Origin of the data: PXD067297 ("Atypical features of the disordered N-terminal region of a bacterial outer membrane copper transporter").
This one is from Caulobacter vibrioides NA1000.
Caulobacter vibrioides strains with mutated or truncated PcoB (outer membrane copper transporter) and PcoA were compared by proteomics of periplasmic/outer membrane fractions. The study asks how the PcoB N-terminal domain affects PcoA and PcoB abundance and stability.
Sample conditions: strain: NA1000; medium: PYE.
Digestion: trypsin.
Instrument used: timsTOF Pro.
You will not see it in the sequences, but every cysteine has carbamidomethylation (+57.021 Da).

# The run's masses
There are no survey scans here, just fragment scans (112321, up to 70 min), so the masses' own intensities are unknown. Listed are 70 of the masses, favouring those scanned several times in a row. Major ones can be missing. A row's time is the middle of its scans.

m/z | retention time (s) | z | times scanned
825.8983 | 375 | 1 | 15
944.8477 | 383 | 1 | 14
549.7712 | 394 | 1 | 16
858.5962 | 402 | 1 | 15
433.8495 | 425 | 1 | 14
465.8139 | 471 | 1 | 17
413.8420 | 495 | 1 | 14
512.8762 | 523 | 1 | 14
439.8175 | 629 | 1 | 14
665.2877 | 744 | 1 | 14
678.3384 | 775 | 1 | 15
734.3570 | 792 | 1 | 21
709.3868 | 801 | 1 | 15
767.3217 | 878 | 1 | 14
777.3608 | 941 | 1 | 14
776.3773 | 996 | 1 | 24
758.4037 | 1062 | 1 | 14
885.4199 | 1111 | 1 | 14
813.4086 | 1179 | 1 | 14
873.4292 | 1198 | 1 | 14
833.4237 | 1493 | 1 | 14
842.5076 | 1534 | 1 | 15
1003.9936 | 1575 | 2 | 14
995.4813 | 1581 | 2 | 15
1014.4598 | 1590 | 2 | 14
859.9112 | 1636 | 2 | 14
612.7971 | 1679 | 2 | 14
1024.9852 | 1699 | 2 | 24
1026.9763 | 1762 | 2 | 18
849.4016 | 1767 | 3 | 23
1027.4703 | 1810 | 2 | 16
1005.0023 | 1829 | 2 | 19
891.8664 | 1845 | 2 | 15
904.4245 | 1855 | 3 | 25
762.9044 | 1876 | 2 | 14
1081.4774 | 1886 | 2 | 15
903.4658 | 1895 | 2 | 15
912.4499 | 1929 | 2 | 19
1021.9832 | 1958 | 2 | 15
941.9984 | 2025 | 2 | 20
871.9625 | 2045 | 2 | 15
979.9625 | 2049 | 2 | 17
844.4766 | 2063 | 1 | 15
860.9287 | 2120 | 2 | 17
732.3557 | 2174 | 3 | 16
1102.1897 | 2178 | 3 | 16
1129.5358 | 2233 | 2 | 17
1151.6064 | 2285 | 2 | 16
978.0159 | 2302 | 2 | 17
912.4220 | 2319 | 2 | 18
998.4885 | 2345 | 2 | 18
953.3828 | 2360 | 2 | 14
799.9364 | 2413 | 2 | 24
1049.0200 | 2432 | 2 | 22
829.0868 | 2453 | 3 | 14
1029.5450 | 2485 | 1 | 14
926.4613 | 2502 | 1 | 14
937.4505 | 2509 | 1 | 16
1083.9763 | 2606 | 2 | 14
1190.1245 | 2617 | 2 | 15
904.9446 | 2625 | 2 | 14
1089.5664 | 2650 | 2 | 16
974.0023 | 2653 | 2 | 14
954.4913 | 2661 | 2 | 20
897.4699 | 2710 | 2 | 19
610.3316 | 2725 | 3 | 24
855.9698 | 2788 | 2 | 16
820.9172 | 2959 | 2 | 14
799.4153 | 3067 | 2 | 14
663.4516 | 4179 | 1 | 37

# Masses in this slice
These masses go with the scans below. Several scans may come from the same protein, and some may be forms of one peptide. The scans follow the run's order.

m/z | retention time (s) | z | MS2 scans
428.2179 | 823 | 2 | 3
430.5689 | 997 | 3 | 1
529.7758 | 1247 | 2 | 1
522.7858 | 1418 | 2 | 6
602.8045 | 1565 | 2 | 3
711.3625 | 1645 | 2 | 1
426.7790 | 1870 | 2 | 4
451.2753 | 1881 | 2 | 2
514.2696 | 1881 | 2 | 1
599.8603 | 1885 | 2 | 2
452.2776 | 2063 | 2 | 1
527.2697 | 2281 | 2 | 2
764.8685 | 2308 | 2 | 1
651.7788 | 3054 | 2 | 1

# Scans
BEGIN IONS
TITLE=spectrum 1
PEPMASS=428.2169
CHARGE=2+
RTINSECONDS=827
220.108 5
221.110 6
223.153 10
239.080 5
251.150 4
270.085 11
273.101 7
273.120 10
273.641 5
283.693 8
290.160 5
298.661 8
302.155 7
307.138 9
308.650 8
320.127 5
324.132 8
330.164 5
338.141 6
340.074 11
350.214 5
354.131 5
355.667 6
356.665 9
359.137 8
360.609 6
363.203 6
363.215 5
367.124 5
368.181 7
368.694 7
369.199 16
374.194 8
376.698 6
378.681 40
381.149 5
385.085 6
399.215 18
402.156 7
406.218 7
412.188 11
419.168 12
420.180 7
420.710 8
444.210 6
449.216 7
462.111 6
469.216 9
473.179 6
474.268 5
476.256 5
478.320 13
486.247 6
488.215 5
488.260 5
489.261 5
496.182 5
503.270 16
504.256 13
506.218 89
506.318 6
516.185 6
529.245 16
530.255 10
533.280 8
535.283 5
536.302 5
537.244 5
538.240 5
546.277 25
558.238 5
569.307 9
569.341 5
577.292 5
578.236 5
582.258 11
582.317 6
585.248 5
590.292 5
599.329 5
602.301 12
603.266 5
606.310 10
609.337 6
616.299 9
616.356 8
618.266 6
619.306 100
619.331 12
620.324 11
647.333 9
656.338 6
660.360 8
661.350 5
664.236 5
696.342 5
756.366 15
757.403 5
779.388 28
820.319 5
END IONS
Annotation: y4 = 506.218 | y5 +I = 619.306 | y6 +H = 756.366 | y6^2+ = 378.681 | b3 +VHI = 350.214 | y2-17 = 273.120 | y3-17 = 402.156 | y4-18 = 488.215 | internal-ISE = 330.164
Assignment: VHISEDR [80%]
From: NAD kinase (nadK, P58056), if the peptide is right

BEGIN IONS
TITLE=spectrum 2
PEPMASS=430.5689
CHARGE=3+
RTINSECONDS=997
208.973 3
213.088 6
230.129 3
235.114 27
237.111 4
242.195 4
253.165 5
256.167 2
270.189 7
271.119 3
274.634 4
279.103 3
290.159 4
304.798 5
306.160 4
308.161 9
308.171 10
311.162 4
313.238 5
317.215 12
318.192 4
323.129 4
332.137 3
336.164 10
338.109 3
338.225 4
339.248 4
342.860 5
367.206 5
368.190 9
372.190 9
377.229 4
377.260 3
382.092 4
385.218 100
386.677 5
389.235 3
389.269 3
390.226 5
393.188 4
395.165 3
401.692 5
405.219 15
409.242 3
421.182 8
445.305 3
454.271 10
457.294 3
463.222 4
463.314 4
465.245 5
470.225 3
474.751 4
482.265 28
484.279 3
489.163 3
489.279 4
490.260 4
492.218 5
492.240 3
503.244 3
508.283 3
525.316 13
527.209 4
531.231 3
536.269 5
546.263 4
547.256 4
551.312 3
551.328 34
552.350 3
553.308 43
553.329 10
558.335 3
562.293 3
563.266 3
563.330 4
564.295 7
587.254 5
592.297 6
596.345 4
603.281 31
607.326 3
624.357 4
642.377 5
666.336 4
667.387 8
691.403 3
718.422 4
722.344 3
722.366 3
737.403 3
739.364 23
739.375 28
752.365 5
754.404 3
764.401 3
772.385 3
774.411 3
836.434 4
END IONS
Annotation: y3 +AVK = 317.215 | y4 +H = 454.271 | y5 +P = 551.328 | y7 +AD = 737.403 | b2 +RL = 270.189 | b3 +D = 385.218 | b4 +P = 482.265 | b5 +A = 553.308 | b6 +A = 624.357 | b7 +D = 739.375 | b8 +P = 836.434 | b2-17 = 253.165 | b3-18 = 367.206 | b3-17 = 368.190 | b4-17 = 465.245 | b6-17 = 607.326 | b7-17 = 722.344 | a2 = 242.195 | a5 = 525.316 | a6 = 596.345 | internal-DP = 213.088 | internal-HAV = 308.171 | internal-ADPH = 421.182
Assignment: RLDPAADPHAVK [99%]
From: Phytoene/squalene synthase family protein (CCNA_02066, A0A0H3CB12)

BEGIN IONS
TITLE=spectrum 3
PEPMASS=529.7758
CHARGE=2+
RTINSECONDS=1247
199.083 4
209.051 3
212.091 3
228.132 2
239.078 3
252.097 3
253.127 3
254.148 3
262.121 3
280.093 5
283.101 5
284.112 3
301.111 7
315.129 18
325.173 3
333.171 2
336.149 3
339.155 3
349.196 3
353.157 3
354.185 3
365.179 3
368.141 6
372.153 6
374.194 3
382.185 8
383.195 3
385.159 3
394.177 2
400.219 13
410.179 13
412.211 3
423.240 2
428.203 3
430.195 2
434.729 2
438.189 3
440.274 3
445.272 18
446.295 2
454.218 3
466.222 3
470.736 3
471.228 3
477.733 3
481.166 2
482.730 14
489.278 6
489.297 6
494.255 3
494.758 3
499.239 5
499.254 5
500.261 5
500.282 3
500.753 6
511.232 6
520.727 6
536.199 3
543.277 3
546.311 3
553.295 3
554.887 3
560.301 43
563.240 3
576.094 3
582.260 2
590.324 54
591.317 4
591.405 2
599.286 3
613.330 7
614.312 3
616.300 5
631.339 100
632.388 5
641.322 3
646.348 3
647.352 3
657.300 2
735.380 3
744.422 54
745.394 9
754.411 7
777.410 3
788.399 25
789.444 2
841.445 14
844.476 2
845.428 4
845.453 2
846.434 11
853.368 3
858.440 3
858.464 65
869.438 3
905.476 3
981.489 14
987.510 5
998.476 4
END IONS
Annotation: y4 = 445.272 | y5 +D = 560.301 | y6 +A = 631.339 | y7 +L = 744.422 | y8 +N = 858.464 | y9 +E = 987.510 | y9^2+ = 494.255 | b3 +AEN = 315.129 | b5 +LA = 499.254 | y5-17 = 543.277 | y6-18 = 613.330 | y6-17 = 614.312 | y8-17 = 841.445 | internal-NL = 228.132 | internal-DGQ = 301.111 | internal-ADGQ = 372.153 | y9^2+ isotope = 494.758
Assignment: AENLADGQLK [99%]
From: Serine--tRNA ligase (serS, B8GX53)

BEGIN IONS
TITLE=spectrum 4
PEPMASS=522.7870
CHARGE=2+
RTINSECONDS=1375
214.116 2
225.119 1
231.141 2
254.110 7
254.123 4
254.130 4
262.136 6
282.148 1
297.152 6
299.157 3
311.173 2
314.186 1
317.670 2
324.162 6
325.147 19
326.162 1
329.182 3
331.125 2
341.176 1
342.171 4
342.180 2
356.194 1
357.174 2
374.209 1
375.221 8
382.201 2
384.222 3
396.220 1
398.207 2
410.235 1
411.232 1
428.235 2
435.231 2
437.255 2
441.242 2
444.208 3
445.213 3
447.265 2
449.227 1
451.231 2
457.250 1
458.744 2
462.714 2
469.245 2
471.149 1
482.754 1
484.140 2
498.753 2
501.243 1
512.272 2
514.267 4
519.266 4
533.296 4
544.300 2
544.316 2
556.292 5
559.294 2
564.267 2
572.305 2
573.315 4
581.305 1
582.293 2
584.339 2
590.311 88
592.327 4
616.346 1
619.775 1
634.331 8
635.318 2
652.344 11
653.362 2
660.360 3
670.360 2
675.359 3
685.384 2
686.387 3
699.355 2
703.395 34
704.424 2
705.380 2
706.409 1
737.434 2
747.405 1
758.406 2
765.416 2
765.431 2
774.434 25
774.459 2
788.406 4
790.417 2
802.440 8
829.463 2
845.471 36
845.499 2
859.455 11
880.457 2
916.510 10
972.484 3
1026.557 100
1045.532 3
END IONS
Annotation: y2 +DK = 262.136 | y3 +L = 375.221 | y5 +SA = 533.296 | y6 +G = 590.311 | y7 +I = 703.395 | y8 +A = 774.434 | y9 +A = 845.471 | y10 +A = 916.510 | b4 = 342.180 | b8 = 670.360 | y6-18 = 572.305 | y7-18 = 685.384 | b3-17 = 254.110 | b4-18 = 324.162 | b4-17 = 325.147 | b5-18 = 437.255 | b7-18 = 581.305 | b7-17 = 582.293 | b8-18 = 652.344 | b9-18 = 765.431 | b10-18 = 880.457 | precursor-17^2+ = 514.267 | internal-AAA = 214.116 | internal-AIGS = 329.182
Assignment: QAAAIGSALDK [99%]
From: Serine--tRNA ligase (serS, B8GX53)

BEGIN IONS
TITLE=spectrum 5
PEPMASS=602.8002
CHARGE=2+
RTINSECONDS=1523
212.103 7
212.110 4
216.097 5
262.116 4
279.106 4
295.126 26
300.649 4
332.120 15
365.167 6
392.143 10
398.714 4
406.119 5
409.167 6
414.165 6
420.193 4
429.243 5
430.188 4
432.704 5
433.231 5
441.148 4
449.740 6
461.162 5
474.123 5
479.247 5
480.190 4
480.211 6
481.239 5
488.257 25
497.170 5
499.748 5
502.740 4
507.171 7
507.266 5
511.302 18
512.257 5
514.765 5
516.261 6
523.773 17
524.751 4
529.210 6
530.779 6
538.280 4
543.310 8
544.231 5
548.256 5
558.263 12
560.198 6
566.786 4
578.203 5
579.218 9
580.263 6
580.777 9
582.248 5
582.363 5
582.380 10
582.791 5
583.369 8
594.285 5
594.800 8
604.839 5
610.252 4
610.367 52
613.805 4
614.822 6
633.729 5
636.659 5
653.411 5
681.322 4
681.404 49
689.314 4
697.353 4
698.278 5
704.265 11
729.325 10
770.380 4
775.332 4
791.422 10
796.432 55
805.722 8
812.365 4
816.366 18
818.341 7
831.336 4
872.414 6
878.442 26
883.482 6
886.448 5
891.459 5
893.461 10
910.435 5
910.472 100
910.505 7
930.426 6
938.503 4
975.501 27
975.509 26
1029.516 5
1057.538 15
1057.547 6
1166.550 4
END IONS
Annotation: y2 +FE = 295.126 | y3 +N = 409.167 | b5 = 511.302 | b6 +V = 610.367 | b7 +A = 681.404 | b8 +D = 796.432 | b8^2+ = 398.714 | b9 +N = 910.472 | b10 +F = 1057.538 | y3-17 = 392.143 | y4-17 = 507.171 | y5-17 = 578.203 | b9-17 = 893.461 | a7 = 653.411 | precursor-17^2+ = 594.285
Assignment: RPVSAVADNFE [99%]
From: NAD kinase (nadK, P58056)

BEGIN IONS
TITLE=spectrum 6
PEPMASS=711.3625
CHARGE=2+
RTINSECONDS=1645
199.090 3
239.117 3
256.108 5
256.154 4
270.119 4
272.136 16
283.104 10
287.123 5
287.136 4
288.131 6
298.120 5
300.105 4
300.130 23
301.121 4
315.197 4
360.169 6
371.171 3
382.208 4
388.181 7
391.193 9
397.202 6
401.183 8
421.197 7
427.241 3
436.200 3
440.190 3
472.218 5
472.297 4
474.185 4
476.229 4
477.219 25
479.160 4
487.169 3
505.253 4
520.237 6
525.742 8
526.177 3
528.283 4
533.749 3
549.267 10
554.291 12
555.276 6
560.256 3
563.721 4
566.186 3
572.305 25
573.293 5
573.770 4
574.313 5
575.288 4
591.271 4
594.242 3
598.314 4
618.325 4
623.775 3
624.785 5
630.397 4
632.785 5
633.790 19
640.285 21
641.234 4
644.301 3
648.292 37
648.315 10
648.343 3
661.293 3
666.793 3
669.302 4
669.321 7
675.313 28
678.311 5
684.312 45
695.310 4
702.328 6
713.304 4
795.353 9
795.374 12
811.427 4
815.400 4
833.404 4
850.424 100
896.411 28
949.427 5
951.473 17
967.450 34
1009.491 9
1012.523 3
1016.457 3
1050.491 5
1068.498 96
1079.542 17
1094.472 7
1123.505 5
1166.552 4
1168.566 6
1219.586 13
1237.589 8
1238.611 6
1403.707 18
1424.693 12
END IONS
Annotation: y4 = 477.219 | y5 +Y = 640.285 | y7 +PI = 850.424 | y8 +T = 951.473 | y9 +Q = 1079.542 | y10 +S = 1166.552 | y11 +A = 1237.589 | b6 = 572.305 | y2-17 = 272.136 | y7-17 = 833.404 | y11-18 = 1219.586 | b6-18 = 554.291 | b6-17 = 555.276 | internal-ASQ = 287.136 | internal-ASQT = 388.181
Assignment: AIASQTPIYGMNR [99%]
From: NAD kinase (nadK, P58056)

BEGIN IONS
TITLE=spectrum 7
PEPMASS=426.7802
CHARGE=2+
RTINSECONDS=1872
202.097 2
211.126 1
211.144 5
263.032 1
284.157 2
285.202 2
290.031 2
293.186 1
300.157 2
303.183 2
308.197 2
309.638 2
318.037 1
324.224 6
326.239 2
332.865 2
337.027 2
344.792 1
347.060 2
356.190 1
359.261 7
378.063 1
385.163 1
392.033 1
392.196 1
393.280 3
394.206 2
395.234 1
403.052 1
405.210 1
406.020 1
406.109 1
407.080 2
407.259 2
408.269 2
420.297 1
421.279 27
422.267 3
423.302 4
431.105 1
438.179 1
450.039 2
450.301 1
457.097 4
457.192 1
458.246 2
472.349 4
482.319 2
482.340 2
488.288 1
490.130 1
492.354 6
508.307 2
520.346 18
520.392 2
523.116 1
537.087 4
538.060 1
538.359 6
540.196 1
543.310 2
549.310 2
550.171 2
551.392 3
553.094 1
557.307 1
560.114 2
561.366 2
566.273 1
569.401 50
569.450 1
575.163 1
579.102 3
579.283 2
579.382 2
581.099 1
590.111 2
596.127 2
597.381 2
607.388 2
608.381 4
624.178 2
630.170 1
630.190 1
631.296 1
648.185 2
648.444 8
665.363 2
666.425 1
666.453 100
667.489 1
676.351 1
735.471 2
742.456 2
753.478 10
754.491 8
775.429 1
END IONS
Annotation: y3 +LVK = 359.261 | y4 +L = 472.349 | y5 +P = 569.401 | y5^2+ = 285.202 | y6 +P = 666.453 | y7 +S = 753.478 | b3 +VSP = 284.157 | b6 +PLL = 607.388 | y7-18 = 735.471 | a6 = 579.382 | internal-PL = 211.144 | internal-PPL = 308.197 | internal-PLL = 324.224 | internal-LLV = 326.239 | internal-PPLL = 421.279 | internal-PPLLV = 520.346
Assignment: VSPPLLVK [99%]
From: Serine--tRNA ligase (serS, B8GX53)

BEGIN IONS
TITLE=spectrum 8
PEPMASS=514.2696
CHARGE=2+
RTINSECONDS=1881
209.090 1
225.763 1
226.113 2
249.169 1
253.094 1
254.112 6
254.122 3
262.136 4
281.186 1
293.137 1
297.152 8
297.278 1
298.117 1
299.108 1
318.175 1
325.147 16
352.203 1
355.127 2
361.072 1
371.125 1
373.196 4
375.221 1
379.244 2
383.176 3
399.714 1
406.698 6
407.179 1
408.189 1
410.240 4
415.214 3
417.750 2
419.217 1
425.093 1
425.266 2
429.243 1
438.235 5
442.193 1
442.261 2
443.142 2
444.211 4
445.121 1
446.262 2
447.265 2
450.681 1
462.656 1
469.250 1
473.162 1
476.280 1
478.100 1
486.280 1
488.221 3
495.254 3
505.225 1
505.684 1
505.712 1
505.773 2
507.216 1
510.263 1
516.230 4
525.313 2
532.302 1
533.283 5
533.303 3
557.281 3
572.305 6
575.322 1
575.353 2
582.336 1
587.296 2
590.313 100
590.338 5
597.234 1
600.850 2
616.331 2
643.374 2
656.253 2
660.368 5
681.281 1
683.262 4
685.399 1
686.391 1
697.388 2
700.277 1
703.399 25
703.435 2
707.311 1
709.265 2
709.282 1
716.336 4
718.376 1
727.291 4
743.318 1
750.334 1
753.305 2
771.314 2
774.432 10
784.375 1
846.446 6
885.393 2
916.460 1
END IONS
Against scan 4, this peptide measures about 17.03 Da lighter. The peaks in common include that scan's y2, y3, y6, y7 and y8. Moved by the same mass: scan 4's b4 to 325.147.
Annotation: y2 +DK = 262.136 | y3 +L = 375.221 | y4 +A = 446.262 | y6 +GS = 590.313 | y7 +I = 703.399 | y7^2+ = 352.203 | y8 +A = 774.432 | b3 +[-17.0265]-QAA = 254.112 | b4 +A = 325.147 | b5 +I = 438.235 | b6 +G = 495.254 | y6-18 = 572.305 | a5 = 410.240
Assignment: [-17.0265]-QAAAIGSALDK [99%]
From: Serine--tRNA ligase (serS, B8GX53)

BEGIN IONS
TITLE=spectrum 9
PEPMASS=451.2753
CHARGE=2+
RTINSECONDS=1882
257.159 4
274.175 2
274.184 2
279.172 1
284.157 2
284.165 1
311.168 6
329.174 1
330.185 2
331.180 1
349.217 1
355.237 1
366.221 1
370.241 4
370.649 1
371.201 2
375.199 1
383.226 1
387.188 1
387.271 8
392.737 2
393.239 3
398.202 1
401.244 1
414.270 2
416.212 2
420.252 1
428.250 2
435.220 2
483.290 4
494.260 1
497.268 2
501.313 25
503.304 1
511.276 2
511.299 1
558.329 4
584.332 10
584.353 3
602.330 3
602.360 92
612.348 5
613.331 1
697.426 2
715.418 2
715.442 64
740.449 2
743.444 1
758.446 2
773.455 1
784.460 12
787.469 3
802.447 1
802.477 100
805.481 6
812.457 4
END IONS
Annotation: y2 +VR = 274.184 | y3 +I = 387.271 | y4 +N = 501.313 | y5 +T = 602.360 | y6 +L = 715.442 | y7 +S = 802.477 | b4 = 401.244 | y2-17 = 257.159 | y3-17 = 370.241 | y5-18 = 584.353 | y6-18 = 697.426 | y6-18^2+ = 349.217 | y7-18 = 784.460 | y7-18^2+ = 392.737 | b4-18 = 383.226 | b5-18 = 497.268 | internal-SLTN = 416.212 | internal-TNIV = 428.250
Assignment: VSLTNIVR [99%]
From: Serine--tRNA ligase (serS, B8GX53)

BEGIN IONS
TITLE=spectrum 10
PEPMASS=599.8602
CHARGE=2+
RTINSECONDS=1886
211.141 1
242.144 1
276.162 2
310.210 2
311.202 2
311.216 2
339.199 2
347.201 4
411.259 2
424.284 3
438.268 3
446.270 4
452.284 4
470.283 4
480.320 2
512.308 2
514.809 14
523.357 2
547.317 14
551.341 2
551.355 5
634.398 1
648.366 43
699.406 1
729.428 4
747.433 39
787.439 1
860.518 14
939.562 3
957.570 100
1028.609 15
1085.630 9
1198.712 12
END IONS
Annotation: y2 +TR = 276.162 | y3 +A = 347.201 | y4 +V = 446.270 | y5 +T = 547.317 | y6 +T = 648.366 | y7 +V = 747.433 | y8 +I = 860.518 | y9 +P = 957.570 | y10 +A = 1028.609 | y10^2+ = 514.809 | y11 +G = 1085.630 | b4 = 339.199 | b5 +I = 452.284 | b6 +V = 551.355 | y7-18 = 729.428 | y9-18 = 939.562 | y9-18^2+ = 470.283 | b7-18 = 634.398 | a6 = 523.357 | precursor = 1198.712 | internal-PI = 211.141 | internal-PIV = 310.210 | internal-PIVT = 411.259 | internal-PIVTT = 512.308
Assignment: IGAPIVTTVATR [99%]
From: Ferrous iron transport protein B (CCNA_00749, A0A0H3C5G5)

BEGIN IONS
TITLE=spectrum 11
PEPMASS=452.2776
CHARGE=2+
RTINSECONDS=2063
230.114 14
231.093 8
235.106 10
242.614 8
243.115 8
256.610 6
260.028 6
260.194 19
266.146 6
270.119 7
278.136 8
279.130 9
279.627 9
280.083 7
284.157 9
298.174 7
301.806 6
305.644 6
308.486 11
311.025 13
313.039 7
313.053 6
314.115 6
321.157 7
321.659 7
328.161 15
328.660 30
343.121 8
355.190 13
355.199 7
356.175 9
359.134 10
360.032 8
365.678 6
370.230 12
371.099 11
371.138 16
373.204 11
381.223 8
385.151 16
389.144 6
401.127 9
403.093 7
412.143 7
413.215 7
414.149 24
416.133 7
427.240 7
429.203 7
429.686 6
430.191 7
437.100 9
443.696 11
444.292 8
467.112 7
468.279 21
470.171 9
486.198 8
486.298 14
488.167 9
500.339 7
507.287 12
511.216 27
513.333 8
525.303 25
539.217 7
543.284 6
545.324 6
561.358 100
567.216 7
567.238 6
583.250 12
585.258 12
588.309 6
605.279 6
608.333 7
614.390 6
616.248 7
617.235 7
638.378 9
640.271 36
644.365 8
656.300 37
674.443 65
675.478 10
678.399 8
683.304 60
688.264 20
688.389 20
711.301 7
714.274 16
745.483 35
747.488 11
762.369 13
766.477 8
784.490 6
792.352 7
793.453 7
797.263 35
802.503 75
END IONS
Annotation: y2 +LK = 260.194 | y5 +STL = 561.358 | y6 +L = 674.443 | y7 +A = 745.483 | y8 +G = 802.503 | b3 +TGA = 230.114 | b7 = 644.365 | y8-18 = 784.490
Assignment: TGALSTLLK [98%]
From: Ferrous iron transport protein B (CCNA_00749, A0A0H3C5G5)

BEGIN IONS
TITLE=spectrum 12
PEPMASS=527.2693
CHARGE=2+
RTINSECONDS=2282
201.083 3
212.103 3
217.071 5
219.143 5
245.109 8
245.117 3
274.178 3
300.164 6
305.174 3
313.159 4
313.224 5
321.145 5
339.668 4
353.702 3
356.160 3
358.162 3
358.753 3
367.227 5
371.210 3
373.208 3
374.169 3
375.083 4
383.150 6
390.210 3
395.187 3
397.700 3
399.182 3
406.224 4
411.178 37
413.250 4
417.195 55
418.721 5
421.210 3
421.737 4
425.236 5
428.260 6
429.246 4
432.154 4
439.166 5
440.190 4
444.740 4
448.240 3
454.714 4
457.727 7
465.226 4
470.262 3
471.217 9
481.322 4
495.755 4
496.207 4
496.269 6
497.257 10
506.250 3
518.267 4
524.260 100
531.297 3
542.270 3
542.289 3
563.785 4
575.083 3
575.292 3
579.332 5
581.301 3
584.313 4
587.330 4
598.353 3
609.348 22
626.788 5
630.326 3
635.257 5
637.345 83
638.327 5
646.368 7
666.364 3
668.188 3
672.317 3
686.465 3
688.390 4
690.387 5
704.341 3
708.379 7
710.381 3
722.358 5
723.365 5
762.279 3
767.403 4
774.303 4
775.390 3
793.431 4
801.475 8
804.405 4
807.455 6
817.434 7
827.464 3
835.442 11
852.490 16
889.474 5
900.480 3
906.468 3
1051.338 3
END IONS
Annotation: y4 = 417.195 | b3 +SHW = 411.178 | b4 +L = 524.260 | b5 +I = 637.345 | b7 +PT = 835.442 | b8 +A = 906.468 | y2-18 = 201.083 | y4-18 = 399.182 | b4-18 = 506.250 | b7-18 = 817.434 | b8-18^2+ = 444.740 | a5 = 609.348 | precursor-18^2+ = 518.267 | internal-WLI = 413.250
Assignment: SHWLIPTAE [95%]
From: Serine--tRNA ligase (serS, B8GX53)

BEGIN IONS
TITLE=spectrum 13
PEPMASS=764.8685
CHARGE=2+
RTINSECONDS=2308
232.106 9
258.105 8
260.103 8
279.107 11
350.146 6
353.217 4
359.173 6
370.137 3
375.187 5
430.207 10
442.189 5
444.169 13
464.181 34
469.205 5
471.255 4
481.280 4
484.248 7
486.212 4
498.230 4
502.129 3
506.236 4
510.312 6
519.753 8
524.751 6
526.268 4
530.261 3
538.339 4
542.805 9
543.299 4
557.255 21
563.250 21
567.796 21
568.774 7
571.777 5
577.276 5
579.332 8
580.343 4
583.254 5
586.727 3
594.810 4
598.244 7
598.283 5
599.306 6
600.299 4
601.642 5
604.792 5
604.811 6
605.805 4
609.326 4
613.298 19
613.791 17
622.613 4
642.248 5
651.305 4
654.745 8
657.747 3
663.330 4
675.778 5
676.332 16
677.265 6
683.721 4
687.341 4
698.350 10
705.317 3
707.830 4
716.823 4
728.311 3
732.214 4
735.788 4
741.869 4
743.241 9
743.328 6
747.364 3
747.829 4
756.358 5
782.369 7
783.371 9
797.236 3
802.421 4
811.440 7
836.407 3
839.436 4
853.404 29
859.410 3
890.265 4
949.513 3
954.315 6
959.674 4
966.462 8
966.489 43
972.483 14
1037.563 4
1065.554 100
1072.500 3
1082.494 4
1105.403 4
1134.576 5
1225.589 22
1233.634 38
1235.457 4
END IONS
Annotation: y4 = 464.181 | y5 +V = 563.250 | y6 +L = 676.332 | y7 +A = 747.364 | y9 +PQ = 972.483 | b6 = 557.255 | b8 +PQ = 782.369 | b9 +A = 853.404 | b10 +L = 966.489 | b11 +V = 1065.554 | b12 +C = 1225.589 | a11 = 1037.563 | precursor-17^2+ = 756.358 | internal-VCV = 359.173
Assignment: LAGEDAPQALVCVAD [99%]
From: Ferrous iron transport protein B (CCNA_00749, A0A0H3C5G5)

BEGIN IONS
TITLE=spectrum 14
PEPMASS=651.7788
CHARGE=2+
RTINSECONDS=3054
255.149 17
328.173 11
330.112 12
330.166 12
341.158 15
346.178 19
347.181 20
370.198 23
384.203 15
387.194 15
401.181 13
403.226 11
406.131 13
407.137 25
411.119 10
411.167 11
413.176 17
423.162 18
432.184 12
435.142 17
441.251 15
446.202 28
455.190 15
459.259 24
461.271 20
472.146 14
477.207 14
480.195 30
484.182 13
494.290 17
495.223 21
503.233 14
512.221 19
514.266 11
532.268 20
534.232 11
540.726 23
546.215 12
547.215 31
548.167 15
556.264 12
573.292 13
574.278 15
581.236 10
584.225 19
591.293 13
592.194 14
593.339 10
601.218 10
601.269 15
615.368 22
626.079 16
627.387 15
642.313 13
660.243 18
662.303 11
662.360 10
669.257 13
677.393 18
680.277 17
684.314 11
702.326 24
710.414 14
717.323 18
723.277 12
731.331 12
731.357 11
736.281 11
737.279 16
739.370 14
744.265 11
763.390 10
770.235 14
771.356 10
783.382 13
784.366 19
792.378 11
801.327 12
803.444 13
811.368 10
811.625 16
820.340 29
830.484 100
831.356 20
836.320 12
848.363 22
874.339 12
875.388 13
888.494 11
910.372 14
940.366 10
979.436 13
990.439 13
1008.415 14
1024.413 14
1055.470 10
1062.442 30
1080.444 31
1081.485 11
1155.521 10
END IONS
Annotation: y4 = 411.167 | b3 +TML = 346.178 | b4 +L = 459.259 | b10 = 1080.444 | b3-18 = 328.173 | b4-18 = 441.251 | b6-18 = 702.326 | b10-18 = 1062.442
Assignment: TMLLCTGDMGFG [65%]
From: Serine--tRNA ligase (serS, B8GX53), if the peptide is right

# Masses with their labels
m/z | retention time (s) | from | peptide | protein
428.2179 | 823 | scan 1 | VHISEDR (uncertain) | nadK, if the peptide is right
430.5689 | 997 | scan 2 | RLDPAADPHAVK | Phytoene/squalene synthase family protein (A0A0H3CB12)
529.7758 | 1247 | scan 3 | AENLADGQLK | serS
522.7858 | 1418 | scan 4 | QAAAIGSALDK | serS
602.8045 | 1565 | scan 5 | RPVSAVADNFE | nadK
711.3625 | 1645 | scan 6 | AIASQTPIYGMNR | nadK
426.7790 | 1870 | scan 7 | VSPPLLVK | serS
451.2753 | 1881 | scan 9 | VSLTNIVR | serS
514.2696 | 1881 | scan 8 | [-17.0265]-QAAAIGSALDK | serS
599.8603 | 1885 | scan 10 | IGAPIVTTVATR | Ferrous iron transport protein B (A0A0H3C5G5)
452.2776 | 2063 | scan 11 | TGALSTLLK | Ferrous iron transport protein B (A0A0H3C5G5)
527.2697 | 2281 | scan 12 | SHWLIPTAE | serS
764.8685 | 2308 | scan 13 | LAGEDAPQALVCVAD | Ferrous iron transport protein B (A0A0H3C5G5)
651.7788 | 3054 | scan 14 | TMLLCTGDMGFG (uncertain) | serS, if the peptide is right

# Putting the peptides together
- Scans 3, 4, 7, 8, 9 and 12: 5 peptides of Serine--tRNA ligase (serS, B8GX53). These scans cover residues 90-99, 199-206, 241-251 and 280-296 of its 482 residues. Scan 14 may belong here too.
- Scans 5 and 6: 2 peptides of NAD kinase (nadK, P58056). These scans cover residues 59-71 and 212-222 of its 260 residues. Scan 1 may belong here too.
- Scans 10, 11 and 13: 3 peptides of Ferrous iron transport protein B (CCNA_00749, A0A0H3C5G5). These scans cover residues 94-108, 155-166 and 557-565 of its 631 residues.